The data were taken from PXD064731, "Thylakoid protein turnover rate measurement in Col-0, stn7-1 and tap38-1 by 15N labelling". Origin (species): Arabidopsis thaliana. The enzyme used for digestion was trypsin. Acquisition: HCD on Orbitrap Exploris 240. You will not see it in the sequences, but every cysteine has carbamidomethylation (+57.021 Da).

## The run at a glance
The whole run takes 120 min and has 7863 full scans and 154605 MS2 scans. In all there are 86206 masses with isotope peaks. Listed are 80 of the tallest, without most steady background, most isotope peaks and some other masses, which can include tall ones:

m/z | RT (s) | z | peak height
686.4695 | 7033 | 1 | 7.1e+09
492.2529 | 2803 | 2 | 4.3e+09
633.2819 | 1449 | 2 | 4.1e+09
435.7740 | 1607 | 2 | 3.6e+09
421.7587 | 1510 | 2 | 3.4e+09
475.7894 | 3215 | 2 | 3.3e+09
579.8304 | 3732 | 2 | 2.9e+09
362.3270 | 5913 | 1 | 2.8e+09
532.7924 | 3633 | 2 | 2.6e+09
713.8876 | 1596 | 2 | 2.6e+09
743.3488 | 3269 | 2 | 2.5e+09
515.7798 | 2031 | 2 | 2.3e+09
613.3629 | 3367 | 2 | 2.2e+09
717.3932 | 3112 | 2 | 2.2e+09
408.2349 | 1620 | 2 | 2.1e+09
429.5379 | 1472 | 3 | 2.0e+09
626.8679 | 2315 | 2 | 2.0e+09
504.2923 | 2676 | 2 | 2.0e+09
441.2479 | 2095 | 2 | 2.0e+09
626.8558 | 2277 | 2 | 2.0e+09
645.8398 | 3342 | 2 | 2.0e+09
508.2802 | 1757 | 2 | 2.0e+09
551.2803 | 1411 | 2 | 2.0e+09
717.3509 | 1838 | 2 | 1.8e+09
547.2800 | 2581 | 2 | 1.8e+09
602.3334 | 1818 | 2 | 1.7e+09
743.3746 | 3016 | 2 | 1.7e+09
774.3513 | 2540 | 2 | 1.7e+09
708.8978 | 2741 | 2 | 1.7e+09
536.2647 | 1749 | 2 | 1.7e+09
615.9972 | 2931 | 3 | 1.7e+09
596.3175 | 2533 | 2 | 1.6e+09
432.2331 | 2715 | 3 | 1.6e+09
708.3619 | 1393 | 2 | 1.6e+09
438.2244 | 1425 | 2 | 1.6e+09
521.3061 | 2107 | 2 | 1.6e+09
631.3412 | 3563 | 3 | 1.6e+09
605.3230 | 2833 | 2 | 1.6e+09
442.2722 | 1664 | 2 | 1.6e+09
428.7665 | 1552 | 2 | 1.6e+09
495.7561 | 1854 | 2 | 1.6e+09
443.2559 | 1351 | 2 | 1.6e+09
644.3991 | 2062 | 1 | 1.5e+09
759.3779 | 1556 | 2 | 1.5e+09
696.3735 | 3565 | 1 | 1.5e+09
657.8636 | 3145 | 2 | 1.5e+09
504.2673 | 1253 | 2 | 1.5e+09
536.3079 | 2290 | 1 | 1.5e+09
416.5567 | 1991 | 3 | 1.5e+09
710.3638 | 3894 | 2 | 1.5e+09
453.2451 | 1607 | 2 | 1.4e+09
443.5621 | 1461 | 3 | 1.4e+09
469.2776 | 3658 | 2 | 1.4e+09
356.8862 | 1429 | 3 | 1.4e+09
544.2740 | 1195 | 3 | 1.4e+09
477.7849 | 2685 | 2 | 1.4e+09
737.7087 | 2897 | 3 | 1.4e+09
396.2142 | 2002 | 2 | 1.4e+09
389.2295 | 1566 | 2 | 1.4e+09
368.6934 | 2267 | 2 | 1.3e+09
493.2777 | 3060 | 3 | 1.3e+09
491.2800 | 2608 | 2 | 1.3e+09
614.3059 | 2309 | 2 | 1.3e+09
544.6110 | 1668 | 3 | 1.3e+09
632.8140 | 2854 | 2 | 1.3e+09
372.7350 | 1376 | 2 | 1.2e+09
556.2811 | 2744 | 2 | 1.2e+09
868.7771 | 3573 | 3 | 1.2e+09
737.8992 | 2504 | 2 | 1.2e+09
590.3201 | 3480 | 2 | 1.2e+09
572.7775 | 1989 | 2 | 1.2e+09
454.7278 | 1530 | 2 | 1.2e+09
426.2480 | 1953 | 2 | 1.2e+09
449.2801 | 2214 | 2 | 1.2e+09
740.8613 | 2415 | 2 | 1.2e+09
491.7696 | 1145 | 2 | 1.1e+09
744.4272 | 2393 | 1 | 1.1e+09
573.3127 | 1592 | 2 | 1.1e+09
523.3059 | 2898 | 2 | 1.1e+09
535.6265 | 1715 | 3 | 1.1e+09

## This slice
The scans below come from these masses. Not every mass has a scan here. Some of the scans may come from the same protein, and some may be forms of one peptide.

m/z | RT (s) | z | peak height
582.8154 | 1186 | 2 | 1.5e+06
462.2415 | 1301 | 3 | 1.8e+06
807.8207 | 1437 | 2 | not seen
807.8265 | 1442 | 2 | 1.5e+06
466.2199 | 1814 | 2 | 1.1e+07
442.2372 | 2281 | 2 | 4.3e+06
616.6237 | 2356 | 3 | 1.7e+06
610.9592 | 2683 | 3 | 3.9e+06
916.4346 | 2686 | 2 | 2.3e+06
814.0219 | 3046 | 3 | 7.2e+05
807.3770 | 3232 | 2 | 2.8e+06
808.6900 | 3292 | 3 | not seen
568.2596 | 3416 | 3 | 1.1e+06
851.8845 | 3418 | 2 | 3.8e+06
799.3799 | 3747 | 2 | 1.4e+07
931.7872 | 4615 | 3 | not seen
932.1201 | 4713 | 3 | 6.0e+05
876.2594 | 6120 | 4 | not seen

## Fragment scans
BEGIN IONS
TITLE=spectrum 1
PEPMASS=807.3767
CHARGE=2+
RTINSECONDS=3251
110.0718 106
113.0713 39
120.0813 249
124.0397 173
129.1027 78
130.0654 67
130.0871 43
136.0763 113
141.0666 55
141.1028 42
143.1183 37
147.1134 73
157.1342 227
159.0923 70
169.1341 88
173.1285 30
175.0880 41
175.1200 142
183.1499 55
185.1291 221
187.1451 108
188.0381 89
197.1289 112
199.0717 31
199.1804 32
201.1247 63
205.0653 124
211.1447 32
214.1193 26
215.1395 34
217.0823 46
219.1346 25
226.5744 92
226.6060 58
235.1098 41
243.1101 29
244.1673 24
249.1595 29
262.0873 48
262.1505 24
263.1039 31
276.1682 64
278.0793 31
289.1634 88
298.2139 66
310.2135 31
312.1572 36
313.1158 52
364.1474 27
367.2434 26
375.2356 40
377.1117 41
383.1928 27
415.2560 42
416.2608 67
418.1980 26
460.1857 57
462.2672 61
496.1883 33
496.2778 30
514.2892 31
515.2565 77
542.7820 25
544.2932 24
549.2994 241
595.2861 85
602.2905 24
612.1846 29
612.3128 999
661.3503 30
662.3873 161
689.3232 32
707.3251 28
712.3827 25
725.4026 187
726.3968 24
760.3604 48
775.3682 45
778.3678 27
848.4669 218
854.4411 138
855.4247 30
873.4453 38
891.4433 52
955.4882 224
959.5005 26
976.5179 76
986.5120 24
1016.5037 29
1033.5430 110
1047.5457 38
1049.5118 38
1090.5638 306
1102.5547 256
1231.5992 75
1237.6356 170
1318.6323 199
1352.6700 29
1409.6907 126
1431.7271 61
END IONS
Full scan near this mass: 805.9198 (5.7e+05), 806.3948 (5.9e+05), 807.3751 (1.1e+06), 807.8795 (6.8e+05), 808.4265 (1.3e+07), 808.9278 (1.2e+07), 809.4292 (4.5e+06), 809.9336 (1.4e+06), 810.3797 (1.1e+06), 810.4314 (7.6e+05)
Proposed sequence: GM(+15.99)GDFGGQWLSSVTR
Estimated confidence: 99%
Assignments:
- y(10), 1090.5638
- imm. F, 120.0813
- y(5), 549.2994
- y(7), 848.4669
- y(11), 1237.6356
- y(6), 662.3873
- y(1), 175.1200
- y(13), 1409.6907
- b(2), 205.0653
- y(9), 1033.5430
- y(8), 976.5179
- imm. W, 159.0923
- y(2), 276.1682
- y(4), 462.2672
- b(5)-CH4SO, 460.1857
- b(2)-CH4SO, 141.0666
- b(4)-CH4SO, 313.1158
- b(3), 262.0873
- b(4), 377.1117
- y(3), 375.2356
- y(12), 1352.6700
- y(9)-NH3, 1016.5037
- int(GGQ), 243.1101
- y(8)-NH3, 959.5005

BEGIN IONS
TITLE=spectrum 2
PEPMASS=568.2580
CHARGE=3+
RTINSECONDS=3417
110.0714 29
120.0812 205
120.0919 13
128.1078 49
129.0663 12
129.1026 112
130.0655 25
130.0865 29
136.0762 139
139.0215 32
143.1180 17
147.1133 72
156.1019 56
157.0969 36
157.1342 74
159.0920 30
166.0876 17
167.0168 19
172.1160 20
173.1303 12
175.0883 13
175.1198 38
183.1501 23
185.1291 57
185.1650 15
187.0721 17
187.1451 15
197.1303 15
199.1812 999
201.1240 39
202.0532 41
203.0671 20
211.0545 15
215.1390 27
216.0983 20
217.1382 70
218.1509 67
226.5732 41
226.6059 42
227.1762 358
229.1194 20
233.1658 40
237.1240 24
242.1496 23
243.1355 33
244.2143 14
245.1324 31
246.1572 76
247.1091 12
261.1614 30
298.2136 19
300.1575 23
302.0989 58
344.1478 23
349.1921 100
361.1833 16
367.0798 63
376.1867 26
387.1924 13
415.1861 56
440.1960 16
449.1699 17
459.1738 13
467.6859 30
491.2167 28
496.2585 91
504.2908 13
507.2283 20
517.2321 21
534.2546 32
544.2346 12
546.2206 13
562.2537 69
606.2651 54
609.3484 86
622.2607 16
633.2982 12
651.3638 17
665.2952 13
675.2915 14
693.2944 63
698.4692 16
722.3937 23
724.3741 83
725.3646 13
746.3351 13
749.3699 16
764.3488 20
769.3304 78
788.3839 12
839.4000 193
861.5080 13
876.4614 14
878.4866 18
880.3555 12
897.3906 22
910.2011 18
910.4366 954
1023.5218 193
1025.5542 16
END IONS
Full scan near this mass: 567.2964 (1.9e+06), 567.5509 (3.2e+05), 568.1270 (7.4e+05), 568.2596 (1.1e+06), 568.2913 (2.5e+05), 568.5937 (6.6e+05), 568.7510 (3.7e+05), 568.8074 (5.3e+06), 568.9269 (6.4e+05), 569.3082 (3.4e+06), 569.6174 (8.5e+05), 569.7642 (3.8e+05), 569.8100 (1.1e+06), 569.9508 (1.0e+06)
Proposed sequence: MLFDGEIQYNMDAR
Estimated confidence: 99%
Assignments:
- imm. F, 120.0812
- imm. Y, 136.0762
- y(6), 769.3304
- y(2), 246.1572
- a(2), 217.1382
- prec-H2O+++, 562.2537
- b(6), 693.2944
- y(5), 606.2651
- y(1), 175.1198
- b(2), 245.1324
- y(7), 897.3906
- b(4), 507.2283
- y(7)-H2O++, 440.1960
- y(3), 361.1833
- a(6), 665.2952
- y(7)-NH3, 880.3555

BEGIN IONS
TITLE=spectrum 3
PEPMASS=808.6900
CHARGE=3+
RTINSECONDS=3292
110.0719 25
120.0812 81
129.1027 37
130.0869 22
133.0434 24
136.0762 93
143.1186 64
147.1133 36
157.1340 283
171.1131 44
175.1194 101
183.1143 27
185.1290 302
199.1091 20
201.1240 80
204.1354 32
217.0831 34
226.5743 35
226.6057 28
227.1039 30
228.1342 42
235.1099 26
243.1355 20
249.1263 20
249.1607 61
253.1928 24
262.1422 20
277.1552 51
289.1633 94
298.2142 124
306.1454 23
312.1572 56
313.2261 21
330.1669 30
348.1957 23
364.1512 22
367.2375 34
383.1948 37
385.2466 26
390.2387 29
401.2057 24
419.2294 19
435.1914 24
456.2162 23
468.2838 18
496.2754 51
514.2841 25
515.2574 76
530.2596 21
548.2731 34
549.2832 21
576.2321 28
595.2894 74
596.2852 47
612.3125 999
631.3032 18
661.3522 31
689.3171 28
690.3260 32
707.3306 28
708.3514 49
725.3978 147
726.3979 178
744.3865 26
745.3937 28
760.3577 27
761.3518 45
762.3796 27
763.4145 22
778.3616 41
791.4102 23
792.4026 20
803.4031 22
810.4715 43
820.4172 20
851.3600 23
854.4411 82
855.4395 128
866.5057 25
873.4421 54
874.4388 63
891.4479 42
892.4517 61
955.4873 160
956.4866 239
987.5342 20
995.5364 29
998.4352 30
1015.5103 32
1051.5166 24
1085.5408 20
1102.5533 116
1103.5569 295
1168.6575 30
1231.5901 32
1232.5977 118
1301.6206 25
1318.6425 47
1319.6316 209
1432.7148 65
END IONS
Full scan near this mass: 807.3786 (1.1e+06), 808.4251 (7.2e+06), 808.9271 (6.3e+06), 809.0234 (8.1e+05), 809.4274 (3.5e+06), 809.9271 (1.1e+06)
Proposed sequence: IYAAYIDPETCEFDQSQMDK
Estimated confidence: 90%
Assignments:
- imm. Y, 136.0762
- imm. F, 120.0812
- a(2), 249.1607
- b(2), 277.1552
- y(1)-H2O, 129.1027
- y(1), 147.1133
- y(8), 998.4352
- imm. C(cam), 133.0434
- b(3), 348.1957
- y(7), 851.3600
- y(1)-NH3, 130.0869
- b(7)-H2O, 792.4026
- y(2), 262.1422
- b(4), 419.2294
Further peaks fit a co-eluting peptide: AILSEFTEIPPENR, charge 2, m/z 808.42; its peaks: y(1) 175.1194, b(2) 185.1290, y(2) 289.1633, b(3) 298.2142, b(4) 385.2466, y(4) 515.2574, y(5) 612.3125, y(6) 725.3978, y(7) 854.4411, b(8) 891.4479, y(8) 955.4873, y(9) 1102.5533

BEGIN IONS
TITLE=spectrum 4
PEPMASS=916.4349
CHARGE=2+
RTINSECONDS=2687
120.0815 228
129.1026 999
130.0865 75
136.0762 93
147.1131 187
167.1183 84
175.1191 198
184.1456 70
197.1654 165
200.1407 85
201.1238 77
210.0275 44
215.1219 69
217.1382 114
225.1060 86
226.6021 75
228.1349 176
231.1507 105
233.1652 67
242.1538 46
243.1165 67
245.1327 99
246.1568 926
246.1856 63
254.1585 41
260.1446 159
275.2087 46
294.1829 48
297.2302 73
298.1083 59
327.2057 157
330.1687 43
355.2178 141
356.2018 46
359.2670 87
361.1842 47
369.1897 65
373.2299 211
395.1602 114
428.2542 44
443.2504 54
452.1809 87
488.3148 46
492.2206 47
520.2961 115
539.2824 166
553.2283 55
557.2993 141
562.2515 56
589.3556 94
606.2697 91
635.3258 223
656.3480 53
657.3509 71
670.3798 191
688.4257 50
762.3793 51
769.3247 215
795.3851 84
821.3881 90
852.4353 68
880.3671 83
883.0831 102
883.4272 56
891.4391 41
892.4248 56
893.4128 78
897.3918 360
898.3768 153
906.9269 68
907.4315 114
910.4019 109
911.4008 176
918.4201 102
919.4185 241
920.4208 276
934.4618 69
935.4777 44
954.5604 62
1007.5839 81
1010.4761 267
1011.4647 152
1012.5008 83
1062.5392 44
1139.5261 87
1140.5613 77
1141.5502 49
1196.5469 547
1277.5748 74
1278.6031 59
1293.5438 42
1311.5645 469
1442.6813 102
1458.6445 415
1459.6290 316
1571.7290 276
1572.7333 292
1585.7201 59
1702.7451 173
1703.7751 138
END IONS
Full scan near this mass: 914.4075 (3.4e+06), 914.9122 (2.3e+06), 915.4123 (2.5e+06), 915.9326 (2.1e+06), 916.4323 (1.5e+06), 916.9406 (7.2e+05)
Proposed sequence: KMLFDGEIQYNMDAR as its M+1 isotope
Estimated confidence: 99%
Assignments:
- y(2), 246.1568
- y(10), 1196.5469
- y(11), 1311.5645
- y(12), 1458.6445
- y(7), 897.3918
- y(13) iso1, 1572.7333
- y(13), 1571.7290
- y(8), 1010.4761
- imm. F, 120.0815
- b(5), 635.3258
- y(6), 769.3247
- b(3), 373.2299
- y(1), 175.1191
- y(14), 1702.7451
- b(2), 260.1446
- b(3)-H2O, 355.2178
- b(4), 520.2961
- int(ML-CO), 217.1382
- prec-NH3++, 907.4315
- int(ML), 245.1327
- imm. Y, 136.0762
- y(5), 606.2697
- b(7), 821.3881
- y(9), 1139.5261
- y(7)-NH3, 880.3671
- b(8), 934.4618
- prec-H2O++, 906.9269
- b(2)-NH3, 243.1165
- b(13), 1585.7201
- y(4), 492.2206
- y(3), 361.1842
- b(3)-NH3, 356.2018
- b(9), 1062.5392
- y(11)-H2O, 1293.5438

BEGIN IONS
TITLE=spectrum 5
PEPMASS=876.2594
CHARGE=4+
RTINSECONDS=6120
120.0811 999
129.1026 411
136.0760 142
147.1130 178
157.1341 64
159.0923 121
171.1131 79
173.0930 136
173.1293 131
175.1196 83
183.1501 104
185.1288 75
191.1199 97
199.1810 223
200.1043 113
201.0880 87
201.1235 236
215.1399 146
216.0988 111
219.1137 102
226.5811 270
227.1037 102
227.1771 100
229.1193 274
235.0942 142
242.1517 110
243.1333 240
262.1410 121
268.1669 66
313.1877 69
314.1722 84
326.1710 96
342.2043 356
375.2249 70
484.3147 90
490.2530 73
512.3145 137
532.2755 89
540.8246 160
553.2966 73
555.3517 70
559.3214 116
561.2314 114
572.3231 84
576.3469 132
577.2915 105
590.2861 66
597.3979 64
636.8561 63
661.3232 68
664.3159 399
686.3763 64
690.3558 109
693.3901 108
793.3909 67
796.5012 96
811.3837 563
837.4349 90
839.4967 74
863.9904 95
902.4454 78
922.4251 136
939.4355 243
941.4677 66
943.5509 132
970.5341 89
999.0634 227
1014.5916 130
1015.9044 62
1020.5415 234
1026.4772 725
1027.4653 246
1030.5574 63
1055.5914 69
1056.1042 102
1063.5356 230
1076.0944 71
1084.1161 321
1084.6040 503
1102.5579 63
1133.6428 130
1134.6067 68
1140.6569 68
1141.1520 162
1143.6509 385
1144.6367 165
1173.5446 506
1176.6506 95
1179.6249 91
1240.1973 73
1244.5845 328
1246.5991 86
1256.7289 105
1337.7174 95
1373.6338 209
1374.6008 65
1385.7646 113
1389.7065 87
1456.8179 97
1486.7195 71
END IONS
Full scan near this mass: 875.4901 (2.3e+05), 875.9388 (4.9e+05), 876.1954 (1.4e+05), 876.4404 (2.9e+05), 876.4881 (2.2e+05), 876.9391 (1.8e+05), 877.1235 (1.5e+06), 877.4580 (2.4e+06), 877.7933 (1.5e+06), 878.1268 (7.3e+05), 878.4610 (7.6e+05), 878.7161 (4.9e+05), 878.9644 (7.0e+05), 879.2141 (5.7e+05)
Proposed sequence: LIGAGAATIALAGAAIGIGNVFSSLIHSVARNPSLAK
Estimated confidence: 90%
Assignments:
- imm. F, 120.0811
- y(1)-H2O, 129.1026
- y(21)++, 1084.1161
- y(2)-NH3, 201.1235
- y(19)++, 999.0634
- a(2), 199.1810
- y(1), 147.1130
- y(22)++ iso1, 1141.1520
- b(2), 227.1771
- y(16)++, 863.9904
- y(18)++, 970.5341
- b(10), 839.4967
- y(25)++, 1240.1973
- y(20)++, 1055.5914
- y(22)++, 1140.6569
Further peaks fit a co-eluting peptide: LKLELAQFAELEAFSQFSSDLDK, charge 3, m/z 877.12; its peaks: y(2) 262.1410, y(3) 375.2249, b(4) 484.3147, y(4) 490.2530, b(5) 597.3979, y(6) 664.3159, b(7) 796.5012, y(7) 811.3837, y(9) 1026.4772, b(10) 1143.6509, y(10) 1173.5446, y(11) 1244.5845, b(11) 1256.7289, y(12) 1373.6338, b(13) 1456.8179, y(13) 1486.7195

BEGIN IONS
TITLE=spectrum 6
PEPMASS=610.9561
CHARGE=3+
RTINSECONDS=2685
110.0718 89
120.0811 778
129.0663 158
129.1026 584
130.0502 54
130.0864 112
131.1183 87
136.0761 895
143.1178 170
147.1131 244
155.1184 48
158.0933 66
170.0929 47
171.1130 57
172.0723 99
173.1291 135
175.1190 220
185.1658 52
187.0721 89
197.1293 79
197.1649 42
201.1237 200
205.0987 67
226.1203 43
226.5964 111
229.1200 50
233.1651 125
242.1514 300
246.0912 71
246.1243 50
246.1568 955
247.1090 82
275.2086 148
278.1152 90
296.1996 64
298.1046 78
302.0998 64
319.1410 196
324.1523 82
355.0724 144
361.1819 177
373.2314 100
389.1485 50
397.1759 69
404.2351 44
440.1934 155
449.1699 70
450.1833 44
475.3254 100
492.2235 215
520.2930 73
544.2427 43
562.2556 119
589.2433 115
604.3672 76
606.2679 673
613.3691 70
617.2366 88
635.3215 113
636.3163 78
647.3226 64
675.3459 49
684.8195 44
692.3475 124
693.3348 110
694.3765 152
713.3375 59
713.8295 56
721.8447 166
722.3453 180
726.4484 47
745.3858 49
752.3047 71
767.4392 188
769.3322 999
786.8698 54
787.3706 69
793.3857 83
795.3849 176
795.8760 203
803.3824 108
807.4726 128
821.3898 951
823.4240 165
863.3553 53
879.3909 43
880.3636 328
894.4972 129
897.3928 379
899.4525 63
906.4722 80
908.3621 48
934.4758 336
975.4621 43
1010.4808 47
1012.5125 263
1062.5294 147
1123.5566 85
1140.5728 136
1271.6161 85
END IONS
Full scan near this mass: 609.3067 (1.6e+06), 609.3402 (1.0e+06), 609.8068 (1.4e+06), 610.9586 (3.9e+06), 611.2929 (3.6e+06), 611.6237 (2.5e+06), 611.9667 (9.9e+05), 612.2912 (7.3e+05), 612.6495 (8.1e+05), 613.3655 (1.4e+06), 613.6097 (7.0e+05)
Compared with scan 2, this peptide measures about 128.09 Da heavier. Shared peaks include that scan's y(1), y(2), y(3), y(5), y(6) and y(7). Shifted by that mass: scan 2's b(2) to 373.2314 (b(3) here), b(4) to 635.3215 (b(5) here), b(6) to 821.3898 (b(7) here).
Proposed sequence: KMLFDGEIQYNMDAR
Estimated confidence: 99%
Assignments:
- y(6), 769.3322
- y(2), 246.1568
- b(7), 821.3898
- imm. Y, 136.0761
- imm. F, 120.0811
- y(5), 606.2679
- y(7), 897.3928
- b(8), 934.4758
- y(7)-NH3, 880.3636
- y(1), 175.1190
- y(4), 492.2235
- y(3), 361.1819
- y(7)-H2O++, 440.1934
- b(9), 1062.5294
- b(6), 692.3475
- y(5)-NH3, 589.2433
- b(5), 635.3215
- b(7)-H2O, 803.3824
- b(3), 373.2314
- int(YN), 278.1152
- int(GE), 187.0721
- a(8), 906.4722
- b(4), 520.2930
- int(NM), 246.0912
- y(6)-NH3, 752.3047
- int(FDGE), 449.1699
- y(1)-NH3, 158.0933
- int(DGE), 302.0998
- y(8), 1010.4808
- y(7)-H2O, 879.3909
Further peaks fit a co-eluting peptide: AGIFGNMQNMYETVKK, charge 3, m/z 610.97; its peaks: b(2) 129.0663, y(1) 147.1131, b(3) 242.1514, y(2) 275.2086, y(4) 475.3254, y(5) 604.3672, y(8) 1012.5125, y(9) 1140.5728, y(10) 1271.6161

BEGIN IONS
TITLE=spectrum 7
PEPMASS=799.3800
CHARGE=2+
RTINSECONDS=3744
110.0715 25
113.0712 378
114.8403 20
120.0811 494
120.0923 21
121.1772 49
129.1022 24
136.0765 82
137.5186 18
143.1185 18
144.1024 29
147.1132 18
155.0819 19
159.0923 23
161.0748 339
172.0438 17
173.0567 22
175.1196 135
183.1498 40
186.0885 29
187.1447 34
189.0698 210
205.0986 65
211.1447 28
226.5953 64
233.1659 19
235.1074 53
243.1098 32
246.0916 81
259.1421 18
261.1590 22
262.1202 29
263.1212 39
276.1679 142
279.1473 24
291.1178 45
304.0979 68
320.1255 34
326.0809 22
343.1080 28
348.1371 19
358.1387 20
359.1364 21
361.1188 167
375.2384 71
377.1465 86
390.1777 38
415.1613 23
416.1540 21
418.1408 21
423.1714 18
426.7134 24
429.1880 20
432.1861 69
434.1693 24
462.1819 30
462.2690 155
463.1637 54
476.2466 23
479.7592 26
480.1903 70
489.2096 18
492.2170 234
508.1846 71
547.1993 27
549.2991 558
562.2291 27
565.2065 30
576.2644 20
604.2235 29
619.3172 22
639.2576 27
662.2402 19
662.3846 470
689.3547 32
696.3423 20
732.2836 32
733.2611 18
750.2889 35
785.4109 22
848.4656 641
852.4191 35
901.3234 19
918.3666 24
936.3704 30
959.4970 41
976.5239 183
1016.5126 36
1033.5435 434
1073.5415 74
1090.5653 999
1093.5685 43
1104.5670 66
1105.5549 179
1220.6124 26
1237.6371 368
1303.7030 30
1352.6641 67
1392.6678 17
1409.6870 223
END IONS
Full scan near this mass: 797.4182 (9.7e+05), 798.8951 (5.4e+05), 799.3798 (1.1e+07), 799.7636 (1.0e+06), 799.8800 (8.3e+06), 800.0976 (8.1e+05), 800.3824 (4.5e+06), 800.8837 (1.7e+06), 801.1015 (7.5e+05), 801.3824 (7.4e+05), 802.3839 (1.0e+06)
Compared with scan 1, the neutral mass is about 15.99 Da lighter. Shared peaks include that scan's y(6), y(7), y(8), y(9), y(10), y(11), y(12) and y(13). Moved by the same mass: that scan's b(2) to 189.0698, b(3) to 246.0916, b(4) to 361.1188.
Proposed sequence: GMGDFGGQWLSSVTR
Estimated confidence: 99%
Assignments:
- y(10), 1090.5653
- y(7), 848.4656
- y(5), 549.2991
- imm. F, 120.0811
- y(6), 662.3846
- y(9), 1033.5435
- y(11), 1237.6371
- a(2), 161.0748
- y(13), 1409.6870
- b(2), 189.0698
- y(8), 976.5239
- b(4), 361.1188
- y(4), 462.2690
- y(2), 276.1679
- y(1), 175.1196
- int(GDFG), 377.1465
- b(3), 246.0916
- y(10)-NH3, 1073.5415
- y(3), 375.2384
- b(5), 508.1846
- a(5), 480.1903
- int(MGD), 304.0979
- y(12), 1352.6641
- int(FG), 205.0986
- y(8)-NH3, 959.4970
- int(FGGQ), 390.1777
- y(9)-NH3, 1016.5126
- b(8), 750.2889
- int(GDF), 320.1255
- int(GGQ), 243.1098
- b(8)-H2O, 732.2836
- b(9), 936.3704
- b(6), 565.2065
- int(FGG), 262.1202
- int(GQ), 186.0885
- b(7)-H2O, 604.2235
- b(4)-H2O, 343.1080
- b(6)-H2O, 547.1993
- y(11)-NH3, 1220.6124
- y(8)-H2O++, 479.7592
- b(9)-H2O, 918.3666
- imm. W, 159.0923
- y(11)++, 619.3172
- int(GD), 173.0567
- y(13)-H2O++, 696.3423
- int(GGQW), 429.1880
- y(2)-NH3, 259.1421
- b(8)-NH3, 733.2611
- y(13)-NH3, 1392.6678

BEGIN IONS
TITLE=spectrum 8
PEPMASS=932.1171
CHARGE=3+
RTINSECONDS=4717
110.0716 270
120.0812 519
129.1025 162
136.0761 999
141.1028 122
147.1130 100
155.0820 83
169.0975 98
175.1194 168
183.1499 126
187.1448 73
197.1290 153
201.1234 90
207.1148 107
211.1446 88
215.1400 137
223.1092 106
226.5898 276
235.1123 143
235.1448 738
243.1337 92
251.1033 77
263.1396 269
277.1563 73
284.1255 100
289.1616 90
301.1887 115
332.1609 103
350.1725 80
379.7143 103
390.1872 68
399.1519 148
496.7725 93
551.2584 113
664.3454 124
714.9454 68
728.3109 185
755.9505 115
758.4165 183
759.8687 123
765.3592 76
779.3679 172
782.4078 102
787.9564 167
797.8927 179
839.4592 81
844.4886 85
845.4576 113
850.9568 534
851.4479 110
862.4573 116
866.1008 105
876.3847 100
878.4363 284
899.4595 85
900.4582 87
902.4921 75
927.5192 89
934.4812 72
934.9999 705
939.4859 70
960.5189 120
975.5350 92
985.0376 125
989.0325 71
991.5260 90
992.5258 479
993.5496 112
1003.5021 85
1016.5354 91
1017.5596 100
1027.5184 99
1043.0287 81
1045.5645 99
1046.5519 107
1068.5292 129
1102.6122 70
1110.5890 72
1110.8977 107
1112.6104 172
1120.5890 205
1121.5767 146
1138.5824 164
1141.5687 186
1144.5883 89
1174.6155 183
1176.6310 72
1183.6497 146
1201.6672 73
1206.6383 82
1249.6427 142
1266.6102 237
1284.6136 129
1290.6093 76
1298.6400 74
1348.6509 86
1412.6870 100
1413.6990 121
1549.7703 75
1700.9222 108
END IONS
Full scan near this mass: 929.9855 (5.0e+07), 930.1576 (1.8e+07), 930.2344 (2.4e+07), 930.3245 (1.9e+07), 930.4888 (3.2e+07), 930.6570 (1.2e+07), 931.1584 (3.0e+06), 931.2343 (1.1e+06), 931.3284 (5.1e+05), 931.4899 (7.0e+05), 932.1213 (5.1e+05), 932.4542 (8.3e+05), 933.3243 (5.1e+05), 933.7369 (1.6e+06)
Proposed sequence: VYSYFQ(+0.98)ELVDHYEGAPLTEYTLR
Estimated confidence: 90%
Assignments:
- imm. Y, 136.0761
- a(2), 235.1448
- imm. F, 120.0812
- imm. H, 110.0716
- b(2), 263.1396
- y(21)++, 1266.6102
- y(10), 1120.5890
- y(19)++, 1141.5687
- y(1), 175.1194
- y(11), 1249.6427
- y(12) iso1, 1413.6990
- y(9)-NH3, 1046.5519
- b(3)-H2O, 332.1609
- y(6), 782.4078
- y(12), 1412.6870
- y(9)-H2O, 1045.5645
- y(8)++, 496.7725
- y(17)++, 1003.5021
- b(3), 350.1725
- y(13), 1549.7703

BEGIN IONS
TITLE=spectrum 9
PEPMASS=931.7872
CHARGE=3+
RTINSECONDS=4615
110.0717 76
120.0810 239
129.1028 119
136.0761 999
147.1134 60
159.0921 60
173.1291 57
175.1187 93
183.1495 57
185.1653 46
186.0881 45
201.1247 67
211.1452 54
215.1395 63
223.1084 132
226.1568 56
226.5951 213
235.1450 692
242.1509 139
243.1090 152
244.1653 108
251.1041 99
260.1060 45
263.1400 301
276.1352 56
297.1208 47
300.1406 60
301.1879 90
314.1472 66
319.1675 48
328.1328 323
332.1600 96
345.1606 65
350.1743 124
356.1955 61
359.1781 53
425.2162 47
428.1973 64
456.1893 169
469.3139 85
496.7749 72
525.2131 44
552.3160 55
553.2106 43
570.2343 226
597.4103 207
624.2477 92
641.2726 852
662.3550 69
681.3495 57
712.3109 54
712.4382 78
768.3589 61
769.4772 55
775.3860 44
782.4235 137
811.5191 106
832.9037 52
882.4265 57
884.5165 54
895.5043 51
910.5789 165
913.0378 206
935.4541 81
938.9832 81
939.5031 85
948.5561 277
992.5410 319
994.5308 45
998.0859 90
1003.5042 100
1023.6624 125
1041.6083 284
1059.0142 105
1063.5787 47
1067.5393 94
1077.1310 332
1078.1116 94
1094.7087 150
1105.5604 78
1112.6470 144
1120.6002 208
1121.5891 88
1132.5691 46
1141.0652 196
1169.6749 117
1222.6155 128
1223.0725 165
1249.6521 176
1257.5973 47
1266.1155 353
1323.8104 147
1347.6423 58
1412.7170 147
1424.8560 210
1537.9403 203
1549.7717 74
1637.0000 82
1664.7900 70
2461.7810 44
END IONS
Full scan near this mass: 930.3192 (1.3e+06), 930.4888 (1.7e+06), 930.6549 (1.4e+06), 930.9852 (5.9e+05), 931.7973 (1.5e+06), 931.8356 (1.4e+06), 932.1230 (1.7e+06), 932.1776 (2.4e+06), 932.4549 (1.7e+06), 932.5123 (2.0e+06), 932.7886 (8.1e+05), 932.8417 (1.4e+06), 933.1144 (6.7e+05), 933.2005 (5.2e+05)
Compared with scan 8, the neutral mass is about 0.99 Da lighter. Shared peaks include scan 8's b(3), y(1), y(8)++, y(10), y(11), y(12), y(13) and y(17)++. Moved by the same mass, divided by the ion's charge: scan 8's y(19)++ to 1141.0652, y(21)++ to 1266.1155.
Proposed sequence: VYSYFQELVDHYEGAPLTEYTLR
Estimated confidence: 99%
Assignments:
- imm. Y, 136.0761
- a(2), 235.1450
- y(21)++, 1266.1155
- y(8), 992.5410
- b(2), 263.1400
- imm. F, 120.0810
- y(10), 1120.6002
- y(19)++, 1141.0652
- y(11), 1249.6521
- y(12), 1412.7170
- y(20)++, 1222.6155
- b(3), 350.1743
- y(18)-NH3++, 1059.0142
- y(17)++, 1003.5042
- b(3)-H2O, 332.1600
- y(18)++, 1067.5393
- y(1), 175.1187
- y(16)++, 938.9832
- imm. H, 110.0717
- y(13), 1549.7717
- y(8)++, 496.7749
- y(14), 1664.7900
- y(22)++, 1347.6423
- y(15)++, 882.4265
- y(5), 681.3495
- y(4), 552.3160
- y(14)++, 832.9037
- y(7), 895.5043
- y(21)-NH3++, 1257.5973
- y(9), 1063.5787
- y(19)-NH3++, 1132.5691
- y(13)++, 775.3860

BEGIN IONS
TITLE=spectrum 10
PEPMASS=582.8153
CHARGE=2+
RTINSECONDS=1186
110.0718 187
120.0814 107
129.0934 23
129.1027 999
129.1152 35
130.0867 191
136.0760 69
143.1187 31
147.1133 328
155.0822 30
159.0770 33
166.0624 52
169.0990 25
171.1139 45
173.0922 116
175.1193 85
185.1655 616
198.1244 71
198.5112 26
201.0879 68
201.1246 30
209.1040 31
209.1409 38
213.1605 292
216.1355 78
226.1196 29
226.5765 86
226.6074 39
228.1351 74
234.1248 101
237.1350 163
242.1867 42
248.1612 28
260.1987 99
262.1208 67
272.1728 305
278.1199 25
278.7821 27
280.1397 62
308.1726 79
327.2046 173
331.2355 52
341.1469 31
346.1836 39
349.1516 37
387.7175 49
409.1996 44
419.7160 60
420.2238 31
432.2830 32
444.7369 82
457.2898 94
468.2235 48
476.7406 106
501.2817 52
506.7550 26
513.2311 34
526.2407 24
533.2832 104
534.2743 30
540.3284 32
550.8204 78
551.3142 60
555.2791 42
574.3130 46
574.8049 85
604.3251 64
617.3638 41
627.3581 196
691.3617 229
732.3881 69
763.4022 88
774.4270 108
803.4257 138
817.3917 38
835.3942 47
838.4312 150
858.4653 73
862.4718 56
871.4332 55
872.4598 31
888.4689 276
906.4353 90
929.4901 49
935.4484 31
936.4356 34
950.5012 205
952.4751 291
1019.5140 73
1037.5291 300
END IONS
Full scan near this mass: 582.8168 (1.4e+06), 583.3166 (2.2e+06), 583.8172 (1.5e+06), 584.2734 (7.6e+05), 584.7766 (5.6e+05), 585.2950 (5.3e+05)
Proposed sequence: VLNFSM(+15.99)GKPR
Estimated confidence: 99%
Assignments:
- a(2), 185.1655
- y(2), 272.1728
- b(2), 213.1605
- y(8), 952.4751
- y(8)-CH4SO, 888.4689
- y(6), 691.3617
- y(6)-CH4SO, 627.3581
- b(3), 327.2046
- y(7), 838.4312
- y(7)-CH4SO, 774.4270
- imm. F, 120.0814
- y(8)++, 476.7406
- y(9)++, 533.2832
- y(4), 457.2898
- y(1), 175.1193
- y(8)-CH4SO++, 444.7369
- prec-CH4SO++, 550.8204
- y(5), 604.3251
- y(7)++, 419.7160
- y(9)-CH4SO++, 501.2817
- y(7)-CH4SO++, 387.7175
- y(8)-NH3++, 468.2235
- y(6)++, 346.1836
- int(NFS), 349.1516
- imm. R, 129.1152
- y(5)-CH4SO, 540.3284
- y(8)-NH3, 935.4484

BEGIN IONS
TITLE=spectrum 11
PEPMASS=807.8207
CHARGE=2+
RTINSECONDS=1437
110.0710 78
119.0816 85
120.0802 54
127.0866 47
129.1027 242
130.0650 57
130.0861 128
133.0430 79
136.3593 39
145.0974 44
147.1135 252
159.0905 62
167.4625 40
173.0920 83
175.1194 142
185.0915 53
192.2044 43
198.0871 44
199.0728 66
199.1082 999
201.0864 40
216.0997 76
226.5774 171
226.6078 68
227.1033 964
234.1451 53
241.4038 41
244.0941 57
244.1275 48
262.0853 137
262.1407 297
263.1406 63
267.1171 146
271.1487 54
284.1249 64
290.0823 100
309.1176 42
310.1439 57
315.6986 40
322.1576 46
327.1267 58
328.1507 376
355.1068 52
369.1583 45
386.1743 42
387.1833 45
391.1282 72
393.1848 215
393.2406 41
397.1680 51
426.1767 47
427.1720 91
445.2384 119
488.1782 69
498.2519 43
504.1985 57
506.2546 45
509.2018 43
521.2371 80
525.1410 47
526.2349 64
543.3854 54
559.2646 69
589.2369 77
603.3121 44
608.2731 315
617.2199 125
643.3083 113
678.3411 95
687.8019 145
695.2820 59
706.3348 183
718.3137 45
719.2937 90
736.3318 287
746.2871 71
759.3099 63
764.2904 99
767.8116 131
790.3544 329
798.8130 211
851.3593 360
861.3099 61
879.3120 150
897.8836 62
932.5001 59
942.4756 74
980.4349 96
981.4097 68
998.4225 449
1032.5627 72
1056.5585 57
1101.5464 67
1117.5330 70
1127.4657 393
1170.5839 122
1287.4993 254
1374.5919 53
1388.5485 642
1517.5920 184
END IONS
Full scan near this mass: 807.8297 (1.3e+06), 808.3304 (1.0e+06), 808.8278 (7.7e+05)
Compared with scan 3, the neutral mass is about 809.42 Da lighter. The peaks in common include that scan's y(1), y(2), y(7) and y(8).
Proposed sequence: PETCEFDQSQMDK
Estimated confidence: 99%
Assignments:
- a(2), 199.1082
- b(2), 227.1033
- y(11), 1388.5485
- y(8), 998.4225
- y(9), 1127.4657
- b(3), 328.1507
- y(7), 851.3593
- y(5), 608.2731
- y(2), 262.1407
- y(6), 736.3318
- y(10), 1287.4993
- y(1), 147.1135
- y(1)-H2O, 129.1027
- y(3), 393.1848
- prec-H2O++, 798.8130
- y(12), 1517.5920
- b(7), 879.3120
- int(TC), 262.0853
- y(1)-NH3, 130.0861
- b(5), 617.2199
- int(CE), 290.0823
- b(6), 764.2904
- y(6)-NH3, 719.2937
- y(4), 521.2371
- imm. C(cam), 133.0430
- int(QS), 216.0997
- int(ETC), 391.1282
- b(6)-H2O, 746.2871
- b(4), 488.1782
- y(8)-NH3, 981.4097
- y(12)++, 759.3099
- b(7)-H2O, 861.3099
- int(DQ), 244.0941
- b(3)-H2O, 310.1439
- imm. F, 120.0802
- y(2)-H2O, 244.1275
- y(7)++, 426.1767
- y(6)-H2O, 718.3137
- int(QS-H2O), 198.0871

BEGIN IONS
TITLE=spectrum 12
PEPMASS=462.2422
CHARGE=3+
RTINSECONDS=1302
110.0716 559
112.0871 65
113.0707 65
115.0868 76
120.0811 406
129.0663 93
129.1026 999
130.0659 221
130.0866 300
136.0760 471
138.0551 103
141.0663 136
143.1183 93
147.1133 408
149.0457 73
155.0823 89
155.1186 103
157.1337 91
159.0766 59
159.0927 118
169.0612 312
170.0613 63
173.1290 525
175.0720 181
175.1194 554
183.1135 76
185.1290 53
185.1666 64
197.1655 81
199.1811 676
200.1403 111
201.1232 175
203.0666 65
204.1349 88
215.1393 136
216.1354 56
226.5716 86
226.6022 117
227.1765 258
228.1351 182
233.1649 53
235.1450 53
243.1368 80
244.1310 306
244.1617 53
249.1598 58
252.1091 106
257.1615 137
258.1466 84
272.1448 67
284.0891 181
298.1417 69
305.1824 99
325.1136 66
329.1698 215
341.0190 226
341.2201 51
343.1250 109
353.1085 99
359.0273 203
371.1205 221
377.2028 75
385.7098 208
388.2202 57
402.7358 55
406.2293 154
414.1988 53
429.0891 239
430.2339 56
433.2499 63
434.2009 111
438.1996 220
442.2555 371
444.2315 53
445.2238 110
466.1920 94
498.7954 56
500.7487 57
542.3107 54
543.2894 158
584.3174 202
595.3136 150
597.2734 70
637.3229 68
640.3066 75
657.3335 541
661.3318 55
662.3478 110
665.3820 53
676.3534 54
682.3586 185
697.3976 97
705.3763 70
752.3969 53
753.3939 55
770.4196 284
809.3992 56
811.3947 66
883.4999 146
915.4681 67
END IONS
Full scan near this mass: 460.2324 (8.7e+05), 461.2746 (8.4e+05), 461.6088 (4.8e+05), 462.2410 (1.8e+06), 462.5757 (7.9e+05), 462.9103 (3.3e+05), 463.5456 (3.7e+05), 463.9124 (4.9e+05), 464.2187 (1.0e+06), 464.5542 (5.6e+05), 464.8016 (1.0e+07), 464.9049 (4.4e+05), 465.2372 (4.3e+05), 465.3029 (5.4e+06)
Proposed sequence: EGDSILINHTTGK
Estimated confidence: 99%
Assignments:
- y(1)-H2O, 129.1026
- imm. H, 110.0716
- y(6), 657.3335
- y(1), 147.1133
- y(8)++, 442.2555
- b(2)-H2O, 169.0612
- y(1)-NH3, 130.0866
- y(7), 770.4196
- b(4)-H2O, 371.1205
- y(6)++, 329.1698
- y(7)++, 385.7098
- b(3)-H2O, 284.0891
- y(5), 543.2894
- y(4), 406.2293
- y(8), 883.4999
- y(3), 305.1824
- y(2), 204.1349
- y(7)-NH3++, 377.2028
- y(6)-NH3, 640.3066
- y(5)++, 272.1448
- y(8)-H2O++, 433.2499
- a(2), 159.0766
- y(4)-H2O, 388.2202
- y(9)++, 498.7954
- y(7)-NH3, 753.3939
- y(10)++, 542.3107
- y(7)-H2O, 752.3969
- int(LIN), 341.2201

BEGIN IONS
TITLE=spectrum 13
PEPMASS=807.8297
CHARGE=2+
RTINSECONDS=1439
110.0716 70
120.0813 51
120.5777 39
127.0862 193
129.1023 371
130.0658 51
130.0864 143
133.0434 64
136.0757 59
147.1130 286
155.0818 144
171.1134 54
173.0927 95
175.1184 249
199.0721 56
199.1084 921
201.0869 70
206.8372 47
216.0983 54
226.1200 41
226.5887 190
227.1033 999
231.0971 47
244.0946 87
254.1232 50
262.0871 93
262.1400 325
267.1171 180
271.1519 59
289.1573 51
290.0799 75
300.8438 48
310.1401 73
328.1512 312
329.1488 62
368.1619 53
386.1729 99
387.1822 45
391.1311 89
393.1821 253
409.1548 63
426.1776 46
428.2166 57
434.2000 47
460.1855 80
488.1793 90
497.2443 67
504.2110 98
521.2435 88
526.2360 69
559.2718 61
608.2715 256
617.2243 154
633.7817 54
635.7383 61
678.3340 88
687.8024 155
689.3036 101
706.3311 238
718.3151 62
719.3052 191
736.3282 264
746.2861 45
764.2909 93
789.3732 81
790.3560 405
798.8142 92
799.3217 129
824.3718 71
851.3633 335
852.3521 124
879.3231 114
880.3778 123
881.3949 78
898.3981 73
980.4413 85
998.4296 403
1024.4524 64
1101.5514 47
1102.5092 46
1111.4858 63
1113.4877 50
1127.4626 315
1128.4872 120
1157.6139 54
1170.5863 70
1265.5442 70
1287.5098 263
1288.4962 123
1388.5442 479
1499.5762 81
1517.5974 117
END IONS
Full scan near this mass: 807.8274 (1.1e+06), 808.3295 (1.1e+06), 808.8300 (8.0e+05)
The same precursor as scan 11 and at about the same time. Recurring here: scan 11's y(6), y(7), y(7)++, y(8), y(9), y(10), y(11) and y(12).
Proposed sequence: PETCEFDQSQMDK
Estimated confidence: 99%
Assignments:
- b(2), 227.1033
- a(2), 199.1084
- y(11), 1388.5442
- y(8), 998.4296
- y(1)-H2O, 129.1023
- y(7), 851.3633
- y(2), 262.1400
- y(9), 1127.4626
- b(3), 328.1512
- y(1), 147.1130
- y(6), 736.3282
- y(10), 1287.5098
- y(5), 608.2715
- y(3), 393.1821
- y(6)-NH3, 719.3052
- b(5), 617.2243
- y(1)-NH3, 130.0864
- prec-NH3++, 799.3217
- y(12), 1517.5974
- b(7), 879.3231
- y(4)-NH3, 504.2110
- b(6), 764.2909
- int(TC), 262.0871
- prec-H2O++, 798.8142
- b(4), 488.1793
- int(ETC), 391.1311
- y(4), 521.2435
- int(DQ), 244.0946
- y(12)-H2O, 1499.5762
- a(4), 460.1855
- int(CE), 290.0799
- b(3)-H2O, 310.1401
- imm. C(cam), 133.0434
- y(6)-H2O, 718.3151
- y(10)-NH3++, 635.7383
- int(QS), 216.0983
- imm. F, 120.0813
- int(ET), 231.0971
- y(7)++, 426.1776
- b(6)-H2O, 746.2861

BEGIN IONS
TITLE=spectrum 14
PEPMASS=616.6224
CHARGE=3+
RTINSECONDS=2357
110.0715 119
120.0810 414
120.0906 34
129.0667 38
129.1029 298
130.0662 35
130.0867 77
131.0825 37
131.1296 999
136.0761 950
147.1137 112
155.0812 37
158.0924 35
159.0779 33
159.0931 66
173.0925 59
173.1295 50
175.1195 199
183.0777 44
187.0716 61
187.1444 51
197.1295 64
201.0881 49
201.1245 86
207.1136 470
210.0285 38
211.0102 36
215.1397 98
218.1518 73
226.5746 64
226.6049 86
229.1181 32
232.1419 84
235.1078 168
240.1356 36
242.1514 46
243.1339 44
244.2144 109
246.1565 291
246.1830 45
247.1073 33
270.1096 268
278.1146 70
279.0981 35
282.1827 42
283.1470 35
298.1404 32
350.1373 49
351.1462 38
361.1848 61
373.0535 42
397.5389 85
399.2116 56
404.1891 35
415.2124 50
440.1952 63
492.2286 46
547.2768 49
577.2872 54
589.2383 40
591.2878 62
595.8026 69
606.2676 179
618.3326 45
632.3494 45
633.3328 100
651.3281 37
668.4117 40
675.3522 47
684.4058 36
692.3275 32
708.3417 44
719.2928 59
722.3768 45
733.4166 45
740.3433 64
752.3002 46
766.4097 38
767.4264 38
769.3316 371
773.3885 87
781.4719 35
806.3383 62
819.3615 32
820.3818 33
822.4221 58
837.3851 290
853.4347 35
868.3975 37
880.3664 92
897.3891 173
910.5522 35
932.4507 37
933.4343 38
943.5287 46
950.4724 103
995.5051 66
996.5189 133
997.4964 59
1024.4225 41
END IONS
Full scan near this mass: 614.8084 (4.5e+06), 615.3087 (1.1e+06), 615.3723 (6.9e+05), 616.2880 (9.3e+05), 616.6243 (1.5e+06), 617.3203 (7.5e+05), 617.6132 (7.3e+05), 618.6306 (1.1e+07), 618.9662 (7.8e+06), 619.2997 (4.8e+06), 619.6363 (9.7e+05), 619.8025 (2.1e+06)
Proposed sequence: KM(+15.99)LFDGEIQYNMDAR as its M+1 isotope
Estimated confidence: 99%
Assignments:
- imm. Y, 136.0761
- imm. F, 120.0810
- y(6), 769.3316
- y(2), 246.1565
- b(7), 837.3851
- y(1), 175.1195
- y(5), 606.2676
- y(7), 897.3891
- b(8), 950.4724
- y(7)-NH3, 880.3664
- b(7)-CH4SO, 773.3885
- y(7)-H2O++, 440.1952
- y(3), 361.1848
- y(4), 492.2286
- y(6)-NH3, 752.3002
- b(6), 708.3417
- y(5)-NH3, 589.2383
- b(8)-NH3, 933.4343
- b(8)-H2O, 932.4507
- b(5), 651.3281
- y(1)-NH3, 158.0924
- b(7)-H2O, 819.3615

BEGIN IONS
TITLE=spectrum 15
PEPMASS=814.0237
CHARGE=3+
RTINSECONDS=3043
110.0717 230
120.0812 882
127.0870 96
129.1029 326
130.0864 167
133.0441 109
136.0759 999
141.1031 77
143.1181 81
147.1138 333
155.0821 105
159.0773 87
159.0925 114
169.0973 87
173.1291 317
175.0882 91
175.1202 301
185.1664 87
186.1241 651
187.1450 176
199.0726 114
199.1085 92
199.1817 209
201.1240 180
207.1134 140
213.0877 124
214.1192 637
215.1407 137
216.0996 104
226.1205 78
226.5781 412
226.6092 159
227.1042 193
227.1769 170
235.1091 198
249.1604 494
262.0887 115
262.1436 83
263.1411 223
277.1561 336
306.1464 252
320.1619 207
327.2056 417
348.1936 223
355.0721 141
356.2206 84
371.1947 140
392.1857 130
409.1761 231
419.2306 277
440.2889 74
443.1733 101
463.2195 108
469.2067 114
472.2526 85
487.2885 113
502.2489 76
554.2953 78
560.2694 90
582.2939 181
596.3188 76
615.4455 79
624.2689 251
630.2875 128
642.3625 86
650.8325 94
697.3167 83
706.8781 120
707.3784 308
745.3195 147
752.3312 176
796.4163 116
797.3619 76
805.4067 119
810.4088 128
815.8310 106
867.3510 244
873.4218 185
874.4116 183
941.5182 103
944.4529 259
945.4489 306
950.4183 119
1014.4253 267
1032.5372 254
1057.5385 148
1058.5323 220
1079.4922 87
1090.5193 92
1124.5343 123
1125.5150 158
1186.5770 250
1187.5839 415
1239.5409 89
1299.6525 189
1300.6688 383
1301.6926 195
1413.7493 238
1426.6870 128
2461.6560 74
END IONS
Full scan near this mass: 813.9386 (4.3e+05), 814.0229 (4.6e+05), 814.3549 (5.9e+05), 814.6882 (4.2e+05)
Compared with scan 3, this peptide measures about 16.00 Da heavier. The peaks in common include that scan's b(2), b(3), b(4), y(1) and y(2). Shifted by that mass: scan 3's y(7) to 867.3510, y(8) to 1014.4253.
Proposed sequence: IYAAYIDPETCEFDQSQM(+15.99)DK
Estimated confidence: 99%
Assignments:
- imm. Y, 136.0759
- imm. F, 120.0812
- a(2), 249.1604
- b(2), 277.1561
- y(1), 147.1138
- y(1)-H2O, 129.1029
- b(4), 419.2306
- y(8), 1014.4253
- int(YAA), 306.1464
- y(5), 624.2689
- y(7), 867.3510
- y(3), 409.1761
- b(3), 348.1936
- b(5), 582.2939
- y(6), 752.3312
- y(1)-NH3, 130.0864
- int(YID), 392.1857
- b(7), 810.4088
- imm. C(cam), 133.0441
- int(AYID), 463.2195
- y(13)++, 815.8310
- y(5)-CH4SO, 560.2694
- y(2), 262.1436

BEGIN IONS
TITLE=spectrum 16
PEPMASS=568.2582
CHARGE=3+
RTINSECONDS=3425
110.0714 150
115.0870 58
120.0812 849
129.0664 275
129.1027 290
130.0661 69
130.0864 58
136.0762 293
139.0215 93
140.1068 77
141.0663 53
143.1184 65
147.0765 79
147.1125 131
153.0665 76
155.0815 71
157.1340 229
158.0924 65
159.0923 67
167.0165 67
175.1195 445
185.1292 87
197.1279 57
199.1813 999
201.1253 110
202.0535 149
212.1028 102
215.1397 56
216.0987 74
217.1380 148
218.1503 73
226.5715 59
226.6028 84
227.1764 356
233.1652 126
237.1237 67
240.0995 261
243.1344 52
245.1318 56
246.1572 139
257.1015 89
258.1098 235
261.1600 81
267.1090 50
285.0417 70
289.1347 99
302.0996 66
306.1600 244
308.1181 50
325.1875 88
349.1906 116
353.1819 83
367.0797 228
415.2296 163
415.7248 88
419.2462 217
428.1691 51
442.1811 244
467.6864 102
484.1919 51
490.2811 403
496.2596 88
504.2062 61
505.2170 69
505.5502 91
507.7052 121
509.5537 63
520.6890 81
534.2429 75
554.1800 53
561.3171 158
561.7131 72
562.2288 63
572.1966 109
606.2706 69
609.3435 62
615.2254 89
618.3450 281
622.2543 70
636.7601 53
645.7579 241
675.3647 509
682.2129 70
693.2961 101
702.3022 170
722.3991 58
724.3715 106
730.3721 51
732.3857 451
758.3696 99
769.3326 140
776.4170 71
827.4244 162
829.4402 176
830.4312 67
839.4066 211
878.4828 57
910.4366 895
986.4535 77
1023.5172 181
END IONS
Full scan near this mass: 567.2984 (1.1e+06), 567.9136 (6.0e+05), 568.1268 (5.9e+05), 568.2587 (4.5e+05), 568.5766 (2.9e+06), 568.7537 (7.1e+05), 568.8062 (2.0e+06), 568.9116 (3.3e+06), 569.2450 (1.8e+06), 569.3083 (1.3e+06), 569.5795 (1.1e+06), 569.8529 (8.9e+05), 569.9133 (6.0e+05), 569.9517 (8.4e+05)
The same precursor as scan 2 and at about the same time. The peaks in common include scan 2's b(2), b(6), y(1), y(2), y(5) and y(6).
Proposed sequence: MLFDGEIQYNMDAR
Estimated confidence: 90%
Assignments:
- imm. F, 120.0812
- y(1), 175.1195
- imm. Y, 136.0762
- a(2), 217.1380
- y(6), 769.3326
- y(2), 246.1572
- b(6), 693.2961
- y(5), 606.2706
- y(1)-NH3, 158.0924
- b(2), 245.1318

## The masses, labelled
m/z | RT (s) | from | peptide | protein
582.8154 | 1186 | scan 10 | VLNFSM(+15.99)GKPR | ndhM
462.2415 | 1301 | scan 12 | EGDSILINHTTGK | SSU1
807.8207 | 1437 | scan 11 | PETCEFDQSQMDK | ndhM
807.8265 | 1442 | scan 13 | PETCEFDQSQMDK | ndhM
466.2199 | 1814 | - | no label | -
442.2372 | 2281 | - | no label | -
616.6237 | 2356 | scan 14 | KM(+15.99)LFDGEIQYNMDAR as its M+1 isotope | ndhM
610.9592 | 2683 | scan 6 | KMLFDGEIQYNMDAR | ndhM
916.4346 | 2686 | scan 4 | KMLFDGEIQYNMDAR as its M+1 isotope | ndhM
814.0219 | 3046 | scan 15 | IYAAYIDPETCEFDQSQM(+15.99)DK | ndhM
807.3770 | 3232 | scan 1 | GM(+15.99)GDFGGQWLSSVTR | ndhM
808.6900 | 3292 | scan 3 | IYAAYIDPETCEFDQSQMDK | ndhM
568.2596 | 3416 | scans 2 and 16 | MLFDGEIQYNMDAR | ndhM
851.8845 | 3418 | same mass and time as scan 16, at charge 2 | MLFDGEIQYNMDAR | ndhM
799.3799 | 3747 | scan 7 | GMGDFGGQWLSSVTR | ndhM
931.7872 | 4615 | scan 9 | VYSYFQELVDHYEGAPLTEYTLR | ndhM
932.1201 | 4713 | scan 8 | VYSYFQ(+0.98)ELVDHYEGAPLTEYTLR | ndhM
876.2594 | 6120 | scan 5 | LIGAGAATIALAGAAIGIGNVFSSLIHSVARNPSLAK | ATP9

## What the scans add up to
- Scans 1, 2, 3, 4, 6, 7, 8, 9, 10, 11, 13, 14, 15 and 16: 7 peptides of NAD(P)H-quinone oxidoreductase subunit M, chloroplastic (ndhM, Q2V2S7). These scans cover residues 81-95, 99-118, 139-161 and 173-197 of its 217 residues.